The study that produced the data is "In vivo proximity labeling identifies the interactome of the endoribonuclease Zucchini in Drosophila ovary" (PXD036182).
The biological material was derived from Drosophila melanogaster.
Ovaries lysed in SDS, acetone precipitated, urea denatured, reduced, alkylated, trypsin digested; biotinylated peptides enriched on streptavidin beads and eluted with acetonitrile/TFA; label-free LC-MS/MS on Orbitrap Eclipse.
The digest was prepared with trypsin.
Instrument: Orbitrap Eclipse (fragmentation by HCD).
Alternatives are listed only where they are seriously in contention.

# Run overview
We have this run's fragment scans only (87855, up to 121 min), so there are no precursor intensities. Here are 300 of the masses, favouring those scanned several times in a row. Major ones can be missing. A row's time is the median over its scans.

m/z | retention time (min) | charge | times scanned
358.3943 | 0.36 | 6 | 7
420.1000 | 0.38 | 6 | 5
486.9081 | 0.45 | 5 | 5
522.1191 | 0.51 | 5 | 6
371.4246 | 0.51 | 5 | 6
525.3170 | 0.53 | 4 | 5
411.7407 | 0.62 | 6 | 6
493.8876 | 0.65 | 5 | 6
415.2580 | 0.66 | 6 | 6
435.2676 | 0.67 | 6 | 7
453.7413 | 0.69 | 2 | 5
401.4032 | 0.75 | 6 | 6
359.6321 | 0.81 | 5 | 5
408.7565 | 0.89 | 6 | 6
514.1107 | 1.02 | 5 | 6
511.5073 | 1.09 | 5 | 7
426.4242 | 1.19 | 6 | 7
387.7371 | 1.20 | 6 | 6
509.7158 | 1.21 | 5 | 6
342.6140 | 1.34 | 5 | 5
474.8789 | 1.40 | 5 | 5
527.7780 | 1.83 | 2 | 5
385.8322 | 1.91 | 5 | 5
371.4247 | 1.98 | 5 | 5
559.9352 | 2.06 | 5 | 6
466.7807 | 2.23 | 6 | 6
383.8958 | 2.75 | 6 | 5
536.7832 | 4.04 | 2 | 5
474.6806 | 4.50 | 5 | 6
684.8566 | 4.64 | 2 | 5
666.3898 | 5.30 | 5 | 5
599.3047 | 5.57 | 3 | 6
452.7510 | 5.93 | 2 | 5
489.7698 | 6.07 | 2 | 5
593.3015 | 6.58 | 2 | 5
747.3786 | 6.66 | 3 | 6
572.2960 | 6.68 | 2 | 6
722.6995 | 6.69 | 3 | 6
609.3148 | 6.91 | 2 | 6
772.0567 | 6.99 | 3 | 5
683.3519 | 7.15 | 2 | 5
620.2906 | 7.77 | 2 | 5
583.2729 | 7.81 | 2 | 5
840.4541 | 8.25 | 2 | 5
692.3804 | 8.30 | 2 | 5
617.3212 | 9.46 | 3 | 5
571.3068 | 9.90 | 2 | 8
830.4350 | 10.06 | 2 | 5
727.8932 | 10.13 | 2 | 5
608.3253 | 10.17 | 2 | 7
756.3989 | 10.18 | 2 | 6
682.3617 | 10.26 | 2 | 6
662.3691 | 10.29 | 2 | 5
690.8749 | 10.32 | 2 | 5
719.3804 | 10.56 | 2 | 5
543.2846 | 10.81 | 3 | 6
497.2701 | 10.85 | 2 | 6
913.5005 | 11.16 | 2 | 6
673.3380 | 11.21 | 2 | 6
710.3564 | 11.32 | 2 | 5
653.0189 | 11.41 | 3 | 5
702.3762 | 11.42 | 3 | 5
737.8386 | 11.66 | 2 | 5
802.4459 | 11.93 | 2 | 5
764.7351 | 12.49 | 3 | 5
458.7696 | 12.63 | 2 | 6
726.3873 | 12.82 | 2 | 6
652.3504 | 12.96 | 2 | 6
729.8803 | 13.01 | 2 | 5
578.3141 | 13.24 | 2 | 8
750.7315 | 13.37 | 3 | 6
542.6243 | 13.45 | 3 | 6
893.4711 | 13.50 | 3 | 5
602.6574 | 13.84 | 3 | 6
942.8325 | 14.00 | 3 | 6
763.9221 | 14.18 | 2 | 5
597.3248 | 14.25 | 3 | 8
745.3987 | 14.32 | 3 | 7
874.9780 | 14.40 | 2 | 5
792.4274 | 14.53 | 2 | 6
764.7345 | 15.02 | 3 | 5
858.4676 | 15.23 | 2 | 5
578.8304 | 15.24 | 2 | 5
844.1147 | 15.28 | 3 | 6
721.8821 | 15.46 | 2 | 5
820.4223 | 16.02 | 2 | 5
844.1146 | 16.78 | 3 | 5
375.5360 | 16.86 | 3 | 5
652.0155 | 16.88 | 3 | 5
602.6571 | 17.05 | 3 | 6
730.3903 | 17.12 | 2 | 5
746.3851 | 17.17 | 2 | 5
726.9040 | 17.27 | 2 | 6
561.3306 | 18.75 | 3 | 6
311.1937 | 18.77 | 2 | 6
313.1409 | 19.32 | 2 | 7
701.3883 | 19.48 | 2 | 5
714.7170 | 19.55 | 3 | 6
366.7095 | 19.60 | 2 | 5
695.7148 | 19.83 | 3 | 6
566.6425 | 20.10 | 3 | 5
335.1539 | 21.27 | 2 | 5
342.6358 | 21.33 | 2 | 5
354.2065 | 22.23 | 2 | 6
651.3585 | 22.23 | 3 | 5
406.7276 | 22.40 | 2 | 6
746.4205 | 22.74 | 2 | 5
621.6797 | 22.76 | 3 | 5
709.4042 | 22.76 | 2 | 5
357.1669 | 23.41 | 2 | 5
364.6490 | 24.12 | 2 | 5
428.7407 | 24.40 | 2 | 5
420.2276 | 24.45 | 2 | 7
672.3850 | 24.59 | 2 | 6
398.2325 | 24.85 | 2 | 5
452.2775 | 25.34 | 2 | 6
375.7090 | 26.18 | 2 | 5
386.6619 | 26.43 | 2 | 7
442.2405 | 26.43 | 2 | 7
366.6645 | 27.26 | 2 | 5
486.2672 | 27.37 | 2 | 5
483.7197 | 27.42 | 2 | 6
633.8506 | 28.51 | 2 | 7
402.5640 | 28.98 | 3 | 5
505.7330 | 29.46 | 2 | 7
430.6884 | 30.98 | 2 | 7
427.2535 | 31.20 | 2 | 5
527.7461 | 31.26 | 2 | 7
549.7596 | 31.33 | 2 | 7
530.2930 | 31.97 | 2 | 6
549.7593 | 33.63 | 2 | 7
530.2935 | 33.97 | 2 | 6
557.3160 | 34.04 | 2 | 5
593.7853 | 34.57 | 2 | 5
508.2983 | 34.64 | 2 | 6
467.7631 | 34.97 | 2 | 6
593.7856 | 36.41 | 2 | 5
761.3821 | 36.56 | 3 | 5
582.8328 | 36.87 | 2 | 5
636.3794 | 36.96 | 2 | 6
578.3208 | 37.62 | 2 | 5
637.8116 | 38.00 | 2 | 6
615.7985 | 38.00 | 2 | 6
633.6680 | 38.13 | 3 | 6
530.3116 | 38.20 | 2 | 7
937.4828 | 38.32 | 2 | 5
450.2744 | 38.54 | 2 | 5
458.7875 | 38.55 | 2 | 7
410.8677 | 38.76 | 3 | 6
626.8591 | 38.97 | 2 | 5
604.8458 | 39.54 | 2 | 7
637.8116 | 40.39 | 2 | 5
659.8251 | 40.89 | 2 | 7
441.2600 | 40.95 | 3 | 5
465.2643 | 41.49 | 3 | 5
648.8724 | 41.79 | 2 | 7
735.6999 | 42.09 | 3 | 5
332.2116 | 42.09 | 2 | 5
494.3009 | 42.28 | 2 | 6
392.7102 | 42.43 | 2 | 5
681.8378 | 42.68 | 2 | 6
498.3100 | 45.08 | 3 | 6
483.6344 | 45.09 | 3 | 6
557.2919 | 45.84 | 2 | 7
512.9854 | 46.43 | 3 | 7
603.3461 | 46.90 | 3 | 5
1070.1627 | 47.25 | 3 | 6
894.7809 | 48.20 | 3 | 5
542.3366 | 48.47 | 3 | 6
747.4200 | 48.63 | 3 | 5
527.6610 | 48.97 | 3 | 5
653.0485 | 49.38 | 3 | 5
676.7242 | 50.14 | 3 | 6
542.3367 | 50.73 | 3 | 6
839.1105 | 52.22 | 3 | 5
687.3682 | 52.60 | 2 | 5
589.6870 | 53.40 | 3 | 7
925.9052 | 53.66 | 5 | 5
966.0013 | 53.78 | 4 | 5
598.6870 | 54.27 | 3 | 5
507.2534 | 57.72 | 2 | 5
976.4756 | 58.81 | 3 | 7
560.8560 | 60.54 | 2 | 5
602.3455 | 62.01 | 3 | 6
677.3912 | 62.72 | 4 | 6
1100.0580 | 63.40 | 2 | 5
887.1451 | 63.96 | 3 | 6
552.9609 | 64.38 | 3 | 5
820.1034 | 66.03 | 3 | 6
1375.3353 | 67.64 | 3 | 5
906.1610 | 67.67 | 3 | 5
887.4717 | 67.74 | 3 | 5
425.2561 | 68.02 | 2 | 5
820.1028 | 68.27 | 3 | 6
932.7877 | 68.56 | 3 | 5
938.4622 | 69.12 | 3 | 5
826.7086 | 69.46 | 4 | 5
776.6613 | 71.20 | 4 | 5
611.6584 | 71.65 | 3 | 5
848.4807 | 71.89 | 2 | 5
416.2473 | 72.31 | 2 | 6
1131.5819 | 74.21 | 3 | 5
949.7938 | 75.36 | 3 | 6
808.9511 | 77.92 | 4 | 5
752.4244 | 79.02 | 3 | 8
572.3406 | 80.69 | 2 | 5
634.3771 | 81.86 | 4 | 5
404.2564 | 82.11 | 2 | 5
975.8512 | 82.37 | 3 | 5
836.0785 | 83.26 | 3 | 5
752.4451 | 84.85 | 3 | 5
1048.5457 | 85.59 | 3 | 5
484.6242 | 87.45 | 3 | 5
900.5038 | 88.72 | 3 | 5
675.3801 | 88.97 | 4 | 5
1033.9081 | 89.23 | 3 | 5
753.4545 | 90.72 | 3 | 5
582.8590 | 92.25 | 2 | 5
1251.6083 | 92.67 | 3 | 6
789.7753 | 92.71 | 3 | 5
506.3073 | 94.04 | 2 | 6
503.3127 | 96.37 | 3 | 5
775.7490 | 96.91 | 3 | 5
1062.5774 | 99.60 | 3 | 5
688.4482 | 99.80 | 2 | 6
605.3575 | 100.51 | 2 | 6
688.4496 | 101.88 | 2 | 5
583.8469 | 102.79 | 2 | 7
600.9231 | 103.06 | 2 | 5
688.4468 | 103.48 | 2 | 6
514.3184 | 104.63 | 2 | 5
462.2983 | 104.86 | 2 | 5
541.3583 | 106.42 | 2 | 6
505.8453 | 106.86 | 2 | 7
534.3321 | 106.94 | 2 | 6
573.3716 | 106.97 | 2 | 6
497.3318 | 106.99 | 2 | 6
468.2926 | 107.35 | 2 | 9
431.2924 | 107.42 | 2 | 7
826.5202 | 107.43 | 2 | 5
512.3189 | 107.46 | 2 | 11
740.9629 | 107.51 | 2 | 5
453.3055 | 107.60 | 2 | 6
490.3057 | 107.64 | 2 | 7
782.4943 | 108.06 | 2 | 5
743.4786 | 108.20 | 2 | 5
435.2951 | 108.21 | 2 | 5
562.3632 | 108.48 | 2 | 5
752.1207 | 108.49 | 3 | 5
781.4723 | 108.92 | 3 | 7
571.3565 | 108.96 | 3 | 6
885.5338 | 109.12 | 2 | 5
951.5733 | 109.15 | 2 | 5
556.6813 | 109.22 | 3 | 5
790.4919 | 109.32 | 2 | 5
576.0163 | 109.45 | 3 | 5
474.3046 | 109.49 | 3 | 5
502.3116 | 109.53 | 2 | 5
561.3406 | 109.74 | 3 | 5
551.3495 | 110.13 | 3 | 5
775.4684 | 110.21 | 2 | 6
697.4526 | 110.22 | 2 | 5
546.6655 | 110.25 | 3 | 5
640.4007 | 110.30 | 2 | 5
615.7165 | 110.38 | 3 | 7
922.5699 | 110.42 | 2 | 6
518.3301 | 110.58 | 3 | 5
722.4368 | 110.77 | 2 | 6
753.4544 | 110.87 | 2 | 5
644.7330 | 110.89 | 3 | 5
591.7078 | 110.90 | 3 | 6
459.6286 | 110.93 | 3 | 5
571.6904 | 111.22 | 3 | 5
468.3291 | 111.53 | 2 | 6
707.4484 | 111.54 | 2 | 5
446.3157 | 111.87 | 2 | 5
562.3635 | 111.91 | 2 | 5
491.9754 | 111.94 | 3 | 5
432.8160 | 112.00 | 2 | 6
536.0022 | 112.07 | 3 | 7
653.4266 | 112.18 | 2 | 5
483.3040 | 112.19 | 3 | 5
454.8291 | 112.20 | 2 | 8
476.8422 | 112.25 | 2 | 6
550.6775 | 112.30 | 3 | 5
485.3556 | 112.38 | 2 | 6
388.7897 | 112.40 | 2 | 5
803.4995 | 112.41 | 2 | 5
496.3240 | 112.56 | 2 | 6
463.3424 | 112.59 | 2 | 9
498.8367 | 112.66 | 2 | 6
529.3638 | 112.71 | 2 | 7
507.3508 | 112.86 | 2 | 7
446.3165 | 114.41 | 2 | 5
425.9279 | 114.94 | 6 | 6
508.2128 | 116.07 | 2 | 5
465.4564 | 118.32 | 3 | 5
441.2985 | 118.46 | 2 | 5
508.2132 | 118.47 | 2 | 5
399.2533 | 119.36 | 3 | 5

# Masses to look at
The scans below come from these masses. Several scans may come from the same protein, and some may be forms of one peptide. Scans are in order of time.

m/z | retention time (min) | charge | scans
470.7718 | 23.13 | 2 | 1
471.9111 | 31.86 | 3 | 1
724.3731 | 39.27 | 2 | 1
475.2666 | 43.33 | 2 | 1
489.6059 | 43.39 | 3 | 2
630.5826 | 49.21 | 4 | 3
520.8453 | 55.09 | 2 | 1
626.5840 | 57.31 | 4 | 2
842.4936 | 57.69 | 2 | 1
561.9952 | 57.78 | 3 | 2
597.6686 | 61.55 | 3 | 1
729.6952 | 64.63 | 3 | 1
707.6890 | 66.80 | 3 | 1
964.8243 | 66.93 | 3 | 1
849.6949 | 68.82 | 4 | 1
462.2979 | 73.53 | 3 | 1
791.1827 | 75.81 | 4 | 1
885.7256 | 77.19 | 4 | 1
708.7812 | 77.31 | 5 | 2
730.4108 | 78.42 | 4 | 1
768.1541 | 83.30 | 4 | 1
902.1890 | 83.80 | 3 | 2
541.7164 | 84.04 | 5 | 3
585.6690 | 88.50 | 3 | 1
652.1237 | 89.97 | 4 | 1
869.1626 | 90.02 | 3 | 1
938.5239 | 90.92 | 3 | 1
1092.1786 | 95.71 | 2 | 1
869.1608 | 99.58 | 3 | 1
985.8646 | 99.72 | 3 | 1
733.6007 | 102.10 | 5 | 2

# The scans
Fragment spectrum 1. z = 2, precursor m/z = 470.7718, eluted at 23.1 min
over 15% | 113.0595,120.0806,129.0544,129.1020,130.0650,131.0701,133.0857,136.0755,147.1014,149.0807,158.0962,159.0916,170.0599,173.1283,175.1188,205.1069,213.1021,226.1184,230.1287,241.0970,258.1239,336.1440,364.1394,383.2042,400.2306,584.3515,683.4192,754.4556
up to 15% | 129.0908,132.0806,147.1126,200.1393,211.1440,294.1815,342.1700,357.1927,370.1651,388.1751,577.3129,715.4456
Peptide matches: {"WAVIAPQR": "99%"}
Labelled peaks: 159.0916 immonium W | 175.1188 y1 | 226.1184 int PQ | 230.1287 a2 | 258.1239 b2 | 357.1927 b3 | 383.2042 y3-NH3 | 400.2306 y3 | 584.3515 y5 | 683.4192 y6 | 754.4556 y7

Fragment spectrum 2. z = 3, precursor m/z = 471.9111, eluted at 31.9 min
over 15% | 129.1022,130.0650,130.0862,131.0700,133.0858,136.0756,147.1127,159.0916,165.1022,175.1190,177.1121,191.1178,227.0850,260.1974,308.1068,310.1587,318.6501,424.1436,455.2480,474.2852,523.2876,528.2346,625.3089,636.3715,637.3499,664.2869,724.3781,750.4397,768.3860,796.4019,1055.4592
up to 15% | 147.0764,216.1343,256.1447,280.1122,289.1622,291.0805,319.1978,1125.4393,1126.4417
Peptide matches: {"DK[+226.0776]GHIYDVLK": "85%"}
Labelled peaks: 129.1022 y1-H2O | 130.0862 y1-NH3 | 136.0756 immonium Y | 147.1127 y1 | 260.1974 y2 | 528.2346 b7++ | 625.3089 b9-H2O++ | 637.3499 y5 | 664.2869 b4 | 750.4397 y6 | 1055.4592 b7

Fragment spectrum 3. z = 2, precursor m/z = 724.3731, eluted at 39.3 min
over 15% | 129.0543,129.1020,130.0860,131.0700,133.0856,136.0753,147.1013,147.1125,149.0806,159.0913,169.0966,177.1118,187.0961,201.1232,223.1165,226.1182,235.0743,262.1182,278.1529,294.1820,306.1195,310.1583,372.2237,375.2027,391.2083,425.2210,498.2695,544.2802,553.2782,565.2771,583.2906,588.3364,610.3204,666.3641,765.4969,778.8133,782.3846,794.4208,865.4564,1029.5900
Peptide matches: {"LDK[+226.0776]AQLQFMK": "90%"}
Labelled peaks: 129.1020 y1-H2O | 130.0860 y1-NH3 | 147.1125 y1 | 201.1232 a2 | 278.1529 y2 | 425.2210 y3 | 553.2782 y4 | 565.2771 b3-H2O | 583.2906 b3 | 610.3204 y8++ | 666.3641 y5 | 782.3846 b5 | 794.4208 y6 | 865.4564 y7

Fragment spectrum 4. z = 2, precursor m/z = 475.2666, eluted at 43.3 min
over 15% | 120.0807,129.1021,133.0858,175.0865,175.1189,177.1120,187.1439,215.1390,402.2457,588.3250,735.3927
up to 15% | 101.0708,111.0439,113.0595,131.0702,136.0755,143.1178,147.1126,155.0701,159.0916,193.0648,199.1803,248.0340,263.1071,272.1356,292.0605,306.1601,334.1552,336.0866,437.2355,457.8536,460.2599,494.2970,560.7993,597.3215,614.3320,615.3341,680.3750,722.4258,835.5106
Peptide matches: {"TIFWLNR": "70%"}
Labelled peaks: 120.0807 immonium F | 159.0916 immonium W | 175.1189 y1 | 187.1439 a2 | 215.1390 b2 | 272.1356 y2-NH3 | 306.1601 int FW-CO | 334.1552 int FW | 402.2457 y3 | 588.3250 y4 | 735.3927 y5

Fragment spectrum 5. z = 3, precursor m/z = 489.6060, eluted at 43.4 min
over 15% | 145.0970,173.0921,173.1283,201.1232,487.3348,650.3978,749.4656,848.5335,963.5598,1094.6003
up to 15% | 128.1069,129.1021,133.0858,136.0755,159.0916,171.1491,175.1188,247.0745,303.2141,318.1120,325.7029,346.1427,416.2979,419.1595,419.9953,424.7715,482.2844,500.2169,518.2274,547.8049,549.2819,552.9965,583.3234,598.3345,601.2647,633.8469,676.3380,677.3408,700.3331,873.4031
Peptide matches: {"TVTAMDVVYALKR": "99%"}
Labelled peaks: 136.0755 immonium Y | 145.0970 int TA-CO | 173.0921 int TA | 173.1283 a2 | 175.1188 y1 | 201.1232 b2 | 247.0745 int MD | 303.2141 y2 | 318.1120 int AMD | 325.7029 y5++ | 346.1427 int MDV | 416.2979 y3 | 419.1595 int TAMD | 424.7715 y7++ | 482.2844 y8++ | 487.3348 y4 | 547.8049 y9++ | 583.3234 y10++ | 601.2647 b6-H2O | 633.8469 y11++ | 650.3978 y5 | 700.3331 b7-H2O | 749.4656 y6 | 848.5335 y7 | 963.5598 y8 | 1094.6003 y9

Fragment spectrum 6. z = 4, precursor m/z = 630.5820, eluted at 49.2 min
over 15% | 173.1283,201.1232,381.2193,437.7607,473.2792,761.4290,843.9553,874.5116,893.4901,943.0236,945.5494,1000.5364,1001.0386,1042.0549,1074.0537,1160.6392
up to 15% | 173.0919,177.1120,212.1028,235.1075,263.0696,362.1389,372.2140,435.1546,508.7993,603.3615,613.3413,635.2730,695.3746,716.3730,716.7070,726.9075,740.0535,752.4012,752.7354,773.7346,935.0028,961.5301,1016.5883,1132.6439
Peptide matches: {"TVTAM[+15.9949]DVVYALKRQGRTLYGFGG": "90%"}
Labelled peaks: 173.0919 int TA | 173.1283 a2 | 201.1232 b2 | 235.1075 int YA | 263.0696 int M[+15.9949]D | 362.1389 int M[+15.9949]DV | 435.1546 int TAM[+15.9949]D | 635.2730 b6 | 716.3730 y19+++ | 716.7070 y19+++ isotope | 726.9075 y13++ | 740.0535 y20+++ | 773.7346 y21+++ | 843.9553 y15++ | 893.4901 y16++ | 943.0236 y17++ | 1000.5364 y18++ | 1001.0386 y18++ isotope | 1042.0549 y19-CH4SO++ | 1074.0537 y19++

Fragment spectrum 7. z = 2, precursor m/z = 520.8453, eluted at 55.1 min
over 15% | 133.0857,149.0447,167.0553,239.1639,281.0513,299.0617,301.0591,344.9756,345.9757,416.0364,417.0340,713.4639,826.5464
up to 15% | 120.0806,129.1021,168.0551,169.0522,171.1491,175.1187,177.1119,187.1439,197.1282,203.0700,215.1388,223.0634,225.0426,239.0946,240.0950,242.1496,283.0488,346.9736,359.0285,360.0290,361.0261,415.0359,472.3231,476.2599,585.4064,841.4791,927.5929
Peptide matches: {"LTIVVVK[+42.0106]AR": "80%"}
Labelled peaks: 175.1187 y1 | 187.1439 a2 | 197.1282 b2-H2O | 215.1388 b2 | 713.4639 y6 | 826.5464 y7 | 927.5929 y8

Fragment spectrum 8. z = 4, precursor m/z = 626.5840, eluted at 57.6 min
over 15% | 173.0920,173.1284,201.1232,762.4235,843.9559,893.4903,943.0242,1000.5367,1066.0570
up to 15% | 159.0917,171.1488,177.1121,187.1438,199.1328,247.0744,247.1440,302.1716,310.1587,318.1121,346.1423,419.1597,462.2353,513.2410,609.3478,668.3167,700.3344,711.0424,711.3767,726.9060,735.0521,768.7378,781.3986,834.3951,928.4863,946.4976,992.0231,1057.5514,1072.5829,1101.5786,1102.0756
Relative to scan 6, this peptide measures about 15.99 Da lighter. Recurring here: that scan's b2, y13++, y15++, y16++, y17++ and y18++. Shifted by that mass, divided by the ion's charge: scan 6's y19++ to 1066.0570, y19+++ to 711.0424.
Peptide matches: {"TVTAMDVVYALKRQGRTLYGFGG": "90%"}
Labelled peaks: 173.0920 int TA | 173.1284 a2 | 201.1232 b2 | 247.0744 int MD | 302.1716 b3 | 318.1121 int AMD | 346.1423 int MDV | 419.1597 int TAMD | 700.3344 b7-H2O | 711.0424 y19+++ | 711.3767 y19+++ isotope | 726.9060 y13++ | 762.4235 y14++ | 843.9559 y15++ | 893.4903 y16++ | 943.0242 y17++ | 992.0231 y18-NH3++ | 1000.5367 y18++ | 1057.5514 y19-NH3++ | 1066.0570 y19++ | 1101.5786 y20++ | 1102.0756 y20++ isotope

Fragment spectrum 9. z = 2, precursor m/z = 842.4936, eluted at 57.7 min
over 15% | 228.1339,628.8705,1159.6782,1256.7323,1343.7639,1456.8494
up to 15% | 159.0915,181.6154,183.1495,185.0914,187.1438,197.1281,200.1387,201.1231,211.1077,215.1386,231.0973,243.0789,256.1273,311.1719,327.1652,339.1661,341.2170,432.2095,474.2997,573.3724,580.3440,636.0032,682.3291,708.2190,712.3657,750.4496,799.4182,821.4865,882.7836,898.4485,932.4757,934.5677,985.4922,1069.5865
Peptide matches: {"VQLSPPQLAYIVVTR": "99%"}
Labelled peaks: 185.0914 int SP | 200.1387 a2 | 201.1231 int LS | 211.1077 b2-NH3 | 228.1339 b2 | 341.2170 b3 | 474.2997 y4 | 580.3440 y10++ | 628.8705 y11++ | 750.4496 y6 | 821.4865 y7 | 934.5677 y8 | 1159.6782 y10 | 1256.7323 y11 | 1343.7639 y12 | 1456.8494 y13

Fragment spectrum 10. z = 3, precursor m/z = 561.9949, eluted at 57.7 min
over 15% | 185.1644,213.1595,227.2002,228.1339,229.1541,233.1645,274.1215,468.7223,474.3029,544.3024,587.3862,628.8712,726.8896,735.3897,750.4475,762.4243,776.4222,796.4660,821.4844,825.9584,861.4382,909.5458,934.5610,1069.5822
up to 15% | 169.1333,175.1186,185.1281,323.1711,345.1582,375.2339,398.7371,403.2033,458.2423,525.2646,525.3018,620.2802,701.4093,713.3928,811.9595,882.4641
Same neutral mass as scan 9, in a different charge state and at about the same time. The peaks in common include that scan's b2, y4, y6, y7, y8 and y11++.
Peptide matches: {"VQLSPPQLAYIVVTR": "90%"}
Labelled peaks: 175.1186 y1 | 228.1339 b2 | 323.1711 int PPQ | 375.2339 y3 | 474.3029 y4 | 525.3018 b5 | 587.3862 y5 | 628.8712 y11++ | 750.4475 y6 | 821.4844 y7 | 934.5610 y8

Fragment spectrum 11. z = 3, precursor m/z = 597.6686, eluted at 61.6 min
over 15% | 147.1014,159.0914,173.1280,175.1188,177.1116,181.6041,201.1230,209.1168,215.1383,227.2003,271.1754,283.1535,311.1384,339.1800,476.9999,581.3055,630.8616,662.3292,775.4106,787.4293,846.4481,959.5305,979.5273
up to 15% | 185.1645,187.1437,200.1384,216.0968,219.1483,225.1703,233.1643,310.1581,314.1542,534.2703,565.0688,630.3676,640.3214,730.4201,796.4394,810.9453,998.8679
Peptide matches: {"SLMSIATKIAIQLNC[+57.0215]K": "99%"}
Labelled peaks: 173.1280 a2 | 201.1230 b2 | 314.1542 b3-H2O | 534.2703 y4 | 630.3676 y11++ | 662.3292 y5 | 730.4201 y13++ | 775.4106 y6 | 787.4293 y14-NH3++ | 846.4481 y7 | 959.5305 y8

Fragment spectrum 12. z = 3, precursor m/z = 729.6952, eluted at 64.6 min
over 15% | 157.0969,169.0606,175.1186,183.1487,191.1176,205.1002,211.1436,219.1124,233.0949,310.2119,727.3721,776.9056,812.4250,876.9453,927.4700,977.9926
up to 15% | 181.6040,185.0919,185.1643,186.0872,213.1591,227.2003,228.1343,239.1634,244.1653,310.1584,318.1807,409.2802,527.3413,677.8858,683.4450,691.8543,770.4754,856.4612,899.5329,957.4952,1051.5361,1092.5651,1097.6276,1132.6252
Peptide matches: {"TMTTEAVAQMLSIAMYNRR": "90%"}
Labelled peaks: 175.1186 y1 | 205.1002 a2 | 233.0949 b2 | 691.8543 y11++ | 727.3721 y12++ | 776.9056 y13++ | 812.4250 y14++ | 876.9453 y15++ | 927.4700 y16++ | 977.9926 y17++

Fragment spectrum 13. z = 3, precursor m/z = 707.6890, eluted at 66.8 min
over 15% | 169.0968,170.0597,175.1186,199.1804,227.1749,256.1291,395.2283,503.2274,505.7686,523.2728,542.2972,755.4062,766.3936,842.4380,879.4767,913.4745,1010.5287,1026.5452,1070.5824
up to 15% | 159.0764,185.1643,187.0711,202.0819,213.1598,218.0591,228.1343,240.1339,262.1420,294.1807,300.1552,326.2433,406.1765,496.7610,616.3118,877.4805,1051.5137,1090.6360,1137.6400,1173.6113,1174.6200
Peptide matches: {"NSDFSAINVFFLGSVPGGHR": "90%"}
Labelled peaks: 175.1186 y1 | 202.0819 b2 | 262.1420 y5++ | 523.2728 y5 | 766.3936 y8 | 879.4767 y9 | 1026.5452 y10 | 1173.6113 y11 | 1174.6200 y11 isotope

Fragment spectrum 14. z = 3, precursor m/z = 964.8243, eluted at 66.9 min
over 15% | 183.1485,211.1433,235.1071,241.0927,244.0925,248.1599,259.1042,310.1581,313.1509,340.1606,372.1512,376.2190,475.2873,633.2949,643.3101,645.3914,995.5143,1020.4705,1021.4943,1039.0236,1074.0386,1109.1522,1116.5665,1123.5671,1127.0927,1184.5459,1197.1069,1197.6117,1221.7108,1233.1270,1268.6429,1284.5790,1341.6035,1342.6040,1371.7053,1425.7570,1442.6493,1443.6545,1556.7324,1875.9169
Peptide matches: {"GNSVAAFVASINSSYSQWYSKAVVQTK": "90%"}
Labelled peaks: 241.0927 b3-H2O | 248.1599 y2 | 259.1042 b3 | 340.1606 b4-H2O | 376.2190 y3 | 475.2873 y4 | 645.3914 y6 | 1074.0386 y19++ | 1123.5671 y20++ | 1197.1069 y21++ | 1197.6117 y21++ isotope | 1875.9169 y16

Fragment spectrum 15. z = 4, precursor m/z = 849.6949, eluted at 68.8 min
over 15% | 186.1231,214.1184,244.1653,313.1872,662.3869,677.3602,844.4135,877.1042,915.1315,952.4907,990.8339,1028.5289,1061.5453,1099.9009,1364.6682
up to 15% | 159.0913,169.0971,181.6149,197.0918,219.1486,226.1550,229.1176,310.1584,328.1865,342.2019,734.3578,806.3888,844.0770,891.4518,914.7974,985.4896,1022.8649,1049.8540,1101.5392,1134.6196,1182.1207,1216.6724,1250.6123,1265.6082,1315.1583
Peptide matches: {"VNVLDLIVLTDYNNRTYRINDVDFGQTPK": "90%"}
Labelled peaks: 186.1231 a2 | 197.0918 b2-NH3 | 214.1184 b2 | 226.1550 y2-H2O | 229.1176 int LD | 244.1653 y2 | 313.1872 b3 | 328.1865 y3-NH3 | 342.2019 int LDL | 677.3602 y6 | 734.3578 y18+++ | 806.3888 y20+++ | 844.0770 y21+++ | 844.4135 y21+++ isotope | 877.1042 y22+++ | 891.4518 y8 | 914.7974 y23+++ | 915.1315 y23+++ isotope | 952.4907 y24+++ | 990.8339 y25+++ | 1028.5289 y26+++ | 1061.5453 y27+++ | 1265.6082 y21++ | 1315.1583 y22++

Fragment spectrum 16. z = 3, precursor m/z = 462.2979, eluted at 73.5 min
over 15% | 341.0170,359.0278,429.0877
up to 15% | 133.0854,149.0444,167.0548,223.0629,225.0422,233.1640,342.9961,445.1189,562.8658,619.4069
Peptide matches: {"FLQVLNLILRR": "60%"}
Labelled peaks: 233.1640 a2 | 562.8658 y9++ | 619.4069 y10++

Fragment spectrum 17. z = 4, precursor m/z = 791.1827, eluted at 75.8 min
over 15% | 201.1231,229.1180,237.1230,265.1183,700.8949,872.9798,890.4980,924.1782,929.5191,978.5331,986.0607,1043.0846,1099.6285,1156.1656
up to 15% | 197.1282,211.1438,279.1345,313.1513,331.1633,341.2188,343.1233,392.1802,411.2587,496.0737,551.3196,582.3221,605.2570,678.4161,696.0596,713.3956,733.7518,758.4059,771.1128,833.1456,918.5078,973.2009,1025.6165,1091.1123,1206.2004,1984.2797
Peptide matches: {"DIYTGDSVLINIITKDGIEVRTLTLRQD": "90%"}
Labelled peaks: 201.1231 a2 | 229.1180 b2 | 237.1230 int YT-CO | 265.1183 int YT | 341.2188 int LIN | 392.1802 b3 | 551.3196 y9++ | 582.3221 y15+++ | 700.8949 y12++ | 758.4059 y13++ | 771.1128 y20+++ | 833.1456 y22+++ | 872.9798 y15++ | 890.4980 y24+++ | 924.1782 y25+++ | 929.5191 y16++ | 978.5331 y26+++ | 986.0607 y17++ | 1043.0846 y18++ | 1091.1123 y19-NH3++ | 1099.6285 y19++ | 1156.1656 y20++

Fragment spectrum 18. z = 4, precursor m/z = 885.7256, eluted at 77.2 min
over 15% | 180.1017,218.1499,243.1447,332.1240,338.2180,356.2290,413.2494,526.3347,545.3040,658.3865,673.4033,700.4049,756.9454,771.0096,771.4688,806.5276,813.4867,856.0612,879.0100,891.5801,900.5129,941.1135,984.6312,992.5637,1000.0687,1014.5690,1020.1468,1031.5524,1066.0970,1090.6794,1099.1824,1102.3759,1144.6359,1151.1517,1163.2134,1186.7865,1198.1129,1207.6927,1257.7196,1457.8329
Peptide matches: {"DSFC[+57.0215]TFNDDIQGTASVAVAGLLASLKIKKTQLK": "90%"}
Labelled peaks: 332.1240 b3-H2O | 771.0096 y14++ | 806.5276 y15++ | 856.0612 y16++ | 891.5801 y17++ | 941.1135 y18++ | 984.6312 y19++ | 1020.1468 y20++ | 1090.6794 y22-NH3++ | 1099.1824 y22++ | 1102.3759 b9 | 1163.2134 y23++ | 1186.7865 y10
Probable co-eluting peptide: GGKIGLFGGAGVGKTVLIMELINNVAK (3+, m/z 886.18): 218.1499 y2 | 243.1447 b3 | 356.2290 b4 | 413.2494 b5 | 526.3347 b6 | 545.3040 y5 | 658.3865 y6 | 673.4033 b7 | 771.4688 y7 | 900.5129 y8 | 1014.5690 b12 | 1031.5524 y9 | 1144.6359 y10 | 1257.7196 y11 | 1457.8329 y13

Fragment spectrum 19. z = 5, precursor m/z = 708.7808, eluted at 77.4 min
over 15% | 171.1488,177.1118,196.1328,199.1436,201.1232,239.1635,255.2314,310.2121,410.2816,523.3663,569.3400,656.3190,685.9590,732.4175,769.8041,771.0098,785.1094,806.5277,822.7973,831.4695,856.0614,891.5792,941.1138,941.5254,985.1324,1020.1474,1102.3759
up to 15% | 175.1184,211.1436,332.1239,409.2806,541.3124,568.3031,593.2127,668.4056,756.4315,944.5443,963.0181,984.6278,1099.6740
The same neutral mass as scan 18, at another charge and at about the same time. Recurring here: scan 18's b9, y14++, y15++, y16++, y17++, y18++, y19++ and y20++.
Peptide matches: {"DSFC[+57.0215]TFNDDIQGTASVAVAGLLASLKIKKTQLK": "90%"}
Labelled peaks: 332.1239 b3-H2O | 685.9590 y12++ | 771.0098 y14++ | 806.5277 y15++ | 856.0614 y16++ | 891.5792 y17++ | 941.1138 y18++ | 984.6278 y19++ | 1020.1474 y20++ | 1102.3759 b9

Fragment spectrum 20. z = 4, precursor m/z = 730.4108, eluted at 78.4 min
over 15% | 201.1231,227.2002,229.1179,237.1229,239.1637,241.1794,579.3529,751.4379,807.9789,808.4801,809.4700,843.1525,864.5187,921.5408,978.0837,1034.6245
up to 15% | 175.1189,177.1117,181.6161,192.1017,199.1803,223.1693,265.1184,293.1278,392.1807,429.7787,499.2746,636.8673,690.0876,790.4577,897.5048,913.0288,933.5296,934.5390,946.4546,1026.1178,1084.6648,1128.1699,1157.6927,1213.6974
Compared with scan 17, this peptide measures about 243.09 Da lighter. Recurring here: that scan's b2 and b3. Shifted by that mass, divided by the ion's charge: scan 17's y9++ to 429.7787 (y7++ here), y12++ to 579.3529 (y10++ here), y13++ to 636.8673 (y11++ here), y15++ to 751.4379 (y13++ here), y16++ to 807.9789 (y14++ here).
Peptide matches: {"DIYTGDSVLINIITKDGIEVRTLTLR": "99%"}
Labelled peaks: 175.1189 y1 | 201.1231 a2 | 229.1179 b2 | 237.1229 int YT-CO | 265.1184 int YT | 392.1807 b3 | 429.7787 y7++ | 579.3529 y10++ | 636.8673 y11++ | 690.0876 y18+++ | 751.4379 y13++ | 790.4577 y21+++ | 807.9789 y14++ | 808.4801 y14++ isotope | 809.4700 y22+++ | 843.1525 y23+++ | 864.5187 y15++ | 897.5048 y24+++ | 913.0288 y16-NH3++ | 921.5408 y16++ | 946.4546 b9-H2O | 978.0837 y17++ | 1026.1178 y18-NH3++ | 1034.6245 y18++ | 1157.6927 y10 | 1213.6974 y22++

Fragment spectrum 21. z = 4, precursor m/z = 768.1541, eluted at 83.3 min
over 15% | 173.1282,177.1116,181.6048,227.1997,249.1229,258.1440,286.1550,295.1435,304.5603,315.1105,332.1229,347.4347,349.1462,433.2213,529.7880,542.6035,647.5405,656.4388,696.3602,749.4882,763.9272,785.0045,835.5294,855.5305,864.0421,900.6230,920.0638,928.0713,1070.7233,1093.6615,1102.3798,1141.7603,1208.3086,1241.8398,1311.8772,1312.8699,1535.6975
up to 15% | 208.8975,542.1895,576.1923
Relative to scan 19, the neutral mass is about 470.28 Da lighter. Recurring here: that scan's b9. Shifted by that mass, divided by the ion's charge: that scan's y17++ to 656.4388 (y13++ here), y19++ to 749.4882 (y15++ here), y20++ to 785.0045 (y16++ here).
Peptide matches: {"DSFC[+57.0215]TFNDDIQGTASVAVAGLLASLKIKK": "90%"}
Labelled peaks: 249.1229 int TF | 258.1440 int ASV | 332.1229 b3-H2O | 656.4388 y13++ | 749.4882 y15++ | 785.0045 y16++ | 835.5294 y17++ | 855.5305 y18-NH3++ | 864.0421 y18++ | 900.6230 y8 | 928.0713 y19++ | 1070.7233 y10 | 1102.3798 b9 | 1141.7603 y11 | 1311.8772 y13 | 1312.8699 y13 isotope

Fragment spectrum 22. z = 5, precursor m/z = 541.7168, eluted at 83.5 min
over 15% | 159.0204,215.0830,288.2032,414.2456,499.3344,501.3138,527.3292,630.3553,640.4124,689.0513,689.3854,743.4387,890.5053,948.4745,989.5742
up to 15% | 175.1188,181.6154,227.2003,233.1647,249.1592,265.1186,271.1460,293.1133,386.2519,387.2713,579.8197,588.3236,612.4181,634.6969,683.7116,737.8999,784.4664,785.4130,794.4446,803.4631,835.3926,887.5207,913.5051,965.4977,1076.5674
Peptide matches: {"RISGLIYEETRGVLKVFLENVIR": "99%"}
Labelled peaks: 175.1188 y1 | 265.1186 int YE-CO | 288.2032 y2 | 293.1133 int YE | 386.2519 a4 | 387.2713 y3 | 414.2456 b4 | 499.3344 a5 | 501.3138 y4 | 527.3292 b5 | 612.4181 a6 | 630.3553 y5 | 634.6969 y16+++ | 640.4124 b6 | 689.0513 y17+++ | 689.3854 y17+++ isotope | 737.8999 b13++ | 743.4387 y6 | 794.4446 b14++ | 890.5053 y7 | 989.5742 y8

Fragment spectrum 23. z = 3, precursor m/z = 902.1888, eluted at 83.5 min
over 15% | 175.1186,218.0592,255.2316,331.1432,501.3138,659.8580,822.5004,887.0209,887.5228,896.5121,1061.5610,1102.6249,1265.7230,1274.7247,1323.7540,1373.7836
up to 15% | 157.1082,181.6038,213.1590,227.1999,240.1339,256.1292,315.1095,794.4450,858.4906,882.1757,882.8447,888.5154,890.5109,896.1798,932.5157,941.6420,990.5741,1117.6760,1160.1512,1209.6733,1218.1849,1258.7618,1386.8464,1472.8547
The same neutral mass as scan 22, in a different charge state and at about the same time. Shared peaks include that scan's b14++, y1, y4 and y7.
Peptide matches: {"RISGLIYEETRGVLKVFLENVIR": "90%"}
Labelled peaks: 157.1082 y1-H2O | 175.1186 y1 | 213.1590 int VL | 501.3138 y4 | 659.8580 b11++ | 794.4450 b14++ | 822.5004 y14++ | 858.4906 b15++ | 887.0209 y15++ | 887.5228 y15++ isotope | 890.5109 y7 | 896.1798 p-H2O+++ | 896.5121 p-NH3+++ | 932.5157 b8 | 1061.5610 b9 | 1102.6249 b19++ | 1117.6760 y9 | 1209.6733 y21-NH3++ | 1218.1849 y21++ | 1265.7230 b22++ | 1274.7247 y22++ | 1386.8464 y12

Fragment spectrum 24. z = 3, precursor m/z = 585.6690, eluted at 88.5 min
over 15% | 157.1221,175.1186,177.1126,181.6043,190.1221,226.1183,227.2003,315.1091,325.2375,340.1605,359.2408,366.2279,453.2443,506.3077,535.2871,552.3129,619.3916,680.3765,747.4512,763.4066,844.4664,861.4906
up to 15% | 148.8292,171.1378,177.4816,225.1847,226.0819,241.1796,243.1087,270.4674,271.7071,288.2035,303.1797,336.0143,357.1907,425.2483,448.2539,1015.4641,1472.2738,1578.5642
Peptide matches: {"PQNLVQTLNQLFALR": "99%"}
Labelled peaks: 175.1186 y1 | 226.1183 b2 | 243.1087 int QN | 288.2035 y2 | 340.1605 b3 | 359.2408 y3 | 425.2483 a4 | 453.2443 b4 | 506.3077 y4 | 535.2871 b5-NH3 | 552.3129 b5 | 619.3916 y5 | 680.3765 b6 | 747.4512 y6 | 763.4066 b7-H2O | 844.4664 y7-NH3 | 861.4906 y7

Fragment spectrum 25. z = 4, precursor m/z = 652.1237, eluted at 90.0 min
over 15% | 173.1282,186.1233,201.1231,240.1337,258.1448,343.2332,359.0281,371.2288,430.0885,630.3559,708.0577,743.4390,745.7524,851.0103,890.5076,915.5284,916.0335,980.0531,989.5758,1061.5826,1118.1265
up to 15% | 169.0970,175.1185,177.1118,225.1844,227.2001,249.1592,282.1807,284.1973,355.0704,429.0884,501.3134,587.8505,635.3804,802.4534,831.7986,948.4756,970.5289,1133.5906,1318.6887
Relative to scan 23, the neutral mass is about 99.08 Da lighter. The peaks in common include that scan's y1, y4 and y7.
Peptide matches: {"ISGLIYEETRGVLK[+57.0215]VFLENVIR": "90%"}
Labelled peaks: 173.1282 a2 | 175.1185 y1 | 201.1231 b2 | 240.1337 b3-H2O | 258.1448 b3 | 284.1973 int GLI | 343.2332 a4 | 371.2288 b4 | 501.3134 y4 | 587.8505 y9++ | 630.3559 y5 | 635.3804 y10-H2O++ | 708.0577 y17+++ | 743.4390 y6 | 745.7524 y18+++ | 802.4534 y20+++ | 851.0103 y14++ | 890.5076 y7 | 915.5284 y15++ | 916.0335 y15++ isotope | 980.0531 y16++ | 989.5758 y8 | 1061.5826 y17++ | 1118.1265 y18++ | 1318.6887 b12

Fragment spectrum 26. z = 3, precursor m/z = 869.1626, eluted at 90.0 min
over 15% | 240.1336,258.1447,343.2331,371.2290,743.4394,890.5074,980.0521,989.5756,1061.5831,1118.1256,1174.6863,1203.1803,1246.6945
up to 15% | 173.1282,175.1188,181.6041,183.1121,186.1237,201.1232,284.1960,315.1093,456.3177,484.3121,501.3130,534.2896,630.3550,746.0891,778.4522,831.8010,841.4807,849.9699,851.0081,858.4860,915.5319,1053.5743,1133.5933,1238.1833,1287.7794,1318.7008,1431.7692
The same neutral mass as scan 25, at another charge and at about the same time. Recurring here: scan 25's y6, y7, y8, y14++, y15++, y16++, y17++ and y18++.
Peptide matches: {"ISGLIYEETRGVLK[+57.0215]VFLENVIR": "90%"}
Labelled peaks: 173.1282 a2 | 175.1188 y1 | 183.1121 b2-H2O | 201.1232 b2 | 240.1336 b3-H2O | 258.1447 b3 | 284.1960 int GLI | 343.2331 a4 | 371.2290 b4 | 456.3177 a5 | 484.3121 b5 | 501.3130 y4 | 630.3550 y5 | 743.4394 y6 | 849.9699 b15-NH3++ | 851.0081 y14++ | 858.4860 b15++ | 890.5074 y7 | 915.5319 y15++ | 980.0521 y16++ | 989.5756 y8 | 1061.5831 y17++ | 1118.1256 y18++ | 1174.6863 y9 | 1203.1803 y20++ | 1238.1833 y21-NH3++ | 1246.6945 y21++ | 1287.7794 y10 | 1318.7008 b12 | 1431.7692 b13

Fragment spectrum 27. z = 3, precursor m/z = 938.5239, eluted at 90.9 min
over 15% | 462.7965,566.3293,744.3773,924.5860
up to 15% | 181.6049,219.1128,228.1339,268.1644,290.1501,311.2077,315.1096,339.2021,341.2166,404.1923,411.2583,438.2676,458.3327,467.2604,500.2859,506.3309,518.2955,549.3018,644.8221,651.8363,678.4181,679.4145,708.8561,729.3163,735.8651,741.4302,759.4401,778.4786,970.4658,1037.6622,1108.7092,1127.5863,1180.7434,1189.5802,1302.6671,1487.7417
Peptide matches: {"LSLGFLQSNDNINAFAAIPGAIQVLVK": "90%"}
Labelled peaks: 219.1128 int AF | 228.1339 int NI | 268.1644 int IPG | 290.1501 int AFA | 339.2021 int AIPG | 341.2166 int IQV | 404.1923 int NAFA | 458.3327 y4 | 462.7965 y9++ | 467.2604 int PGAIQ | 500.2859 b5-H2O | 518.2955 b5 | 566.3293 int PGAIQV | 741.4302 b7-H2O | 759.4401 b7 | 924.5860 y9 | 1037.6622 y10 | 1108.7092 y11 | 1189.5802 b11 | 1302.6671 b12 | 1487.7417 b14

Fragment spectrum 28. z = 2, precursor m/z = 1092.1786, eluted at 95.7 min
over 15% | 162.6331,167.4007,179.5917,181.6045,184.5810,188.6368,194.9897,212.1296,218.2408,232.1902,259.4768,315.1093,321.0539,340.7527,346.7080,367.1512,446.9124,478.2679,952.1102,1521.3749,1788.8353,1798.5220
Peptide matches: not identified

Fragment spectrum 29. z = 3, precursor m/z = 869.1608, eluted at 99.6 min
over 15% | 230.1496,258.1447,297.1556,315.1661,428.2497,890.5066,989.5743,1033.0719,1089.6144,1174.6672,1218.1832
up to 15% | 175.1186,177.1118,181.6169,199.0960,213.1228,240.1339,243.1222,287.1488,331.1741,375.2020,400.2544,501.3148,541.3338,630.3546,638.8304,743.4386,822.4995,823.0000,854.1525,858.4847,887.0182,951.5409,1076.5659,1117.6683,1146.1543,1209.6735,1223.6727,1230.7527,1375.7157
Same neutral mass as scan 25, at another charge, but 10 min later. A modification may sit on another residue here, which would move the fragments between the two sites. The peaks in common include scan 25's y1, y4, y5, y6, y7 and y8.
Peptide matches: {"[+57.0215]-ISGLIYEETRGVLKVFLENVIR": "90%"}
Labelled peaks: 175.1186 y1 | 230.1496 a2 | 240.1339 b2-H2O | 258.1447 b2 | 297.1556 b3-H2O | 315.1661 b3 | 400.2544 a4 | 428.2497 b4 | 501.3148 y4 | 541.3338 b5 | 630.3546 y5 | 638.8304 b11++ | 743.4386 y6 | 822.4995 y14++ | 823.0000 y14++ isotope | 858.4847 b15++ | 887.0182 y15++ | 890.5066 y7 | 951.5409 y16++ | 989.5743 y8 | 1033.0719 y17++ | 1089.6144 y18++ | 1117.6683 y9 | 1146.1543 y19++ | 1174.6672 y20++ | 1209.6735 y21-NH3++ | 1218.1832 y21++ | 1230.7527 y10 | 1375.7157 b12

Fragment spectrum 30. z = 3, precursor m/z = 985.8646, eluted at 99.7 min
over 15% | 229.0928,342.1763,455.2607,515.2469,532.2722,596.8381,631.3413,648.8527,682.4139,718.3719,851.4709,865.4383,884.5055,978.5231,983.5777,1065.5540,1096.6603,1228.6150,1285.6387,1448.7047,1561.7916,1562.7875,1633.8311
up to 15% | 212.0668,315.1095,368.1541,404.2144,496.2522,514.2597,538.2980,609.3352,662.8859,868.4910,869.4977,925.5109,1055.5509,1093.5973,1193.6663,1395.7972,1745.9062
Peptide matches: {"NNLLTAGALGVSVLAIYGYSIFSVQQEK": "99%"}
Labelled peaks: 212.0668 b2-NH3 | 229.0928 b2 | 342.1763 b3 | 404.2144 y3 | 455.2607 b4 | 514.2597 y4-H2O | 515.2469 y4-NH3 | 532.2722 y4 | 538.2980 b5-H2O | 609.3352 b6-H2O | 631.3413 y5 | 718.3719 y6 | 865.4383 y7 | 868.4910 b9 | 925.5109 b10 | 978.5231 y8 | 1065.5540 y9 | 1093.5973 b12-H2O | 1228.6150 y10 | 1285.6387 y11 | 1448.7047 y12 | 1561.7916 y13 | 1562.7875 y13 isotope | 1745.9062 y15

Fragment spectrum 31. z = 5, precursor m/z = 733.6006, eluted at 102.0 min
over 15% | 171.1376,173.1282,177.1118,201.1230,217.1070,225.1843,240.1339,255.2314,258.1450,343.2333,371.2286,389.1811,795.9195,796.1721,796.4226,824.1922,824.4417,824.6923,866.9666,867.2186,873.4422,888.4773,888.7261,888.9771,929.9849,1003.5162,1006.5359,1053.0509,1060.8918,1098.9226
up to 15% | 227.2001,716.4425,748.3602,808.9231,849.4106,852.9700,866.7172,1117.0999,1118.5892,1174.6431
Against scan 26, this peptide measures about 1058.50 Da heavier. The peaks in common include that scan's b2, b3 and b4.
Peptide matches: {"ISGLIYEETRGVLKVFLENVIRDAVTYTEHAK": "90%"}
Labelled peaks: 173.1282 a2 | 201.1230 b2 | 240.1339 b3-H2O | 258.1450 b3 | 343.2333 a4 | 371.2286 b4 | 748.3602 y6 | 808.9231 y14++ | 849.4106 y7 | 873.4422 y15++ | 929.9849 y16++ | 1003.5162 y17++ | 1006.5359 y26+++ | 1053.0509 y18++ | 1060.8918 y27+++ | 1117.0999 y19++

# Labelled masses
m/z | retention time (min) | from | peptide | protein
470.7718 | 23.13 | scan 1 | WAVIAPQR | piwi
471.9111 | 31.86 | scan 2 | DK[+226.0776]GHIYDVLK | Men
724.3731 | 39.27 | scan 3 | LDK[+226.0776]AQLQFMK | Ccdc56
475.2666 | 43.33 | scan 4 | TIFWLNR (uncertain) | Tango11, if the peptide is right
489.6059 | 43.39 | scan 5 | TVTAMDVVYALKR | His4
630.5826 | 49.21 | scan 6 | TVTAM[+15.9949]DVVYALKRQGRTLYGFGG | His4
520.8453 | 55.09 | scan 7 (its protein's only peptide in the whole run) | LTIVVVK[+42.0106]AR (uncertain) | Syt12, if the peptide is right (rests on one peptide)
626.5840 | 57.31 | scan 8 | TVTAMDVVYALKRQGRTLYGFGG | His4
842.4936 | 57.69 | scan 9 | VQLSPPQLAYIVVTR | piwi
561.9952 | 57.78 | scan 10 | VQLSPPQLAYIVVTR | piwi
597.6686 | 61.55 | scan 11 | SLMSIATKIAIQLNC[+57.0215]K | piwi
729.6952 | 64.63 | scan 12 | TMTTEAVAQMLSIAMYNRR | Prosbeta6
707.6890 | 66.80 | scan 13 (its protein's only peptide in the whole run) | NSDFSAINVFFLGSVPGGHR | Tdp1 (rests on one peptide)
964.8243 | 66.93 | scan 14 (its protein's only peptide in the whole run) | GNSVAAFVASINSSYSQWYSKAVVQTK | AGO3 (rests on one peptide)
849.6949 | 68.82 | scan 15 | VNVLDLIVLTDYNNRTYRINDVDFGQTPK | piwi
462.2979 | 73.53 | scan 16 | FLQVLNLILRR (uncertain) | piwi, if the peptide is right
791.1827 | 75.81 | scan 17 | DIYTGDSVLINIITKDGIEVRTLTLRQD | Prosbeta6
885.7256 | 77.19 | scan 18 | DSFC[+57.0215]TFNDDIQGTASVAVAGLLASLKIKKTQLK | Men
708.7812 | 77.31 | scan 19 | DSFC[+57.0215]TFNDDIQGTASVAVAGLLASLKIKKTQLK | Men
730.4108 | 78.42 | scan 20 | DIYTGDSVLINIITKDGIEVRTLTLR | Prosbeta6
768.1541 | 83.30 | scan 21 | DSFC[+57.0215]TFNDDIQGTASVAVAGLLASLKIKK | Men
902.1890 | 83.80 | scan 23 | RISGLIYEETRGVLKVFLENVIR | His4
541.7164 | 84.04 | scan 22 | RISGLIYEETRGVLKVFLENVIR | His4
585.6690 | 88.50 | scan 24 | PQNLVQTLNQLFALR | RH51096p (Q9VR04)
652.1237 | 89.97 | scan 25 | ISGLIYEETRGVLK[+57.0215]VFLENVIR | His4
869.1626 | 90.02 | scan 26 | ISGLIYEETRGVLK[+57.0215]VFLENVIR | His4
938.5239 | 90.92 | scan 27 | LSLGFLQSNDNINAFAAIPGAIQVLVK | RH51096p (Q9VR04)
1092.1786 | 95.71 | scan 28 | unassigned | -
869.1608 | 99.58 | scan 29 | [+57.0215]-ISGLIYEETRGVLKVFLENVIR | His4
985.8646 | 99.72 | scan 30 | NNLLTAGALGVSVLAIYGYSIFSVQQEK | Ccdc56
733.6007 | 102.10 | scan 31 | ISGLIYEETRGVLKVFLENVIRDAVTYTEHAK | His4

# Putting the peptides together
- Scans 1, 9, 10, 11 and 15: 4 peptides of Protein piwi (piwi, Q9VKM1). These scans cover residues 284-312, 478-485, 578-593 and 714-728 of its 843 residues. Scan 16 may belong here too.
- Scans 2, 18, 19 and 21: 3 peptides of Malic enzyme (Men, Q9NIW2). These scans cover residues 332-341 and 464-496 of its 763 residues.
- Scans 3 and 30: 2 peptides of Cytochrome c oxidase assembly factor 3, mitochondrial (Ccdc56, P0DKM0). These scans cover residues 19-28 and 47-74 of its 87 residues.
- Scans 5, 6, 8, 22, 23, 25, 26, 29 and 31: 5 peptides of Histone H4 (His4, P84040). These scans cover residues 46-78 and 81-103 of its 103 residues.
- Scans 12, 17 and 20: 3 peptides of Proteasome subunit beta type-1 (Prosbeta6, P40304). These scans cover residues 102-120 and 208-235 of its 235 residues.
- Scans 24 and 27: 2 peptides of RH51096p (Dmel\CG15443, Q9VR04). These scans cover residues 83-109 and 310-324 of its 358 residues.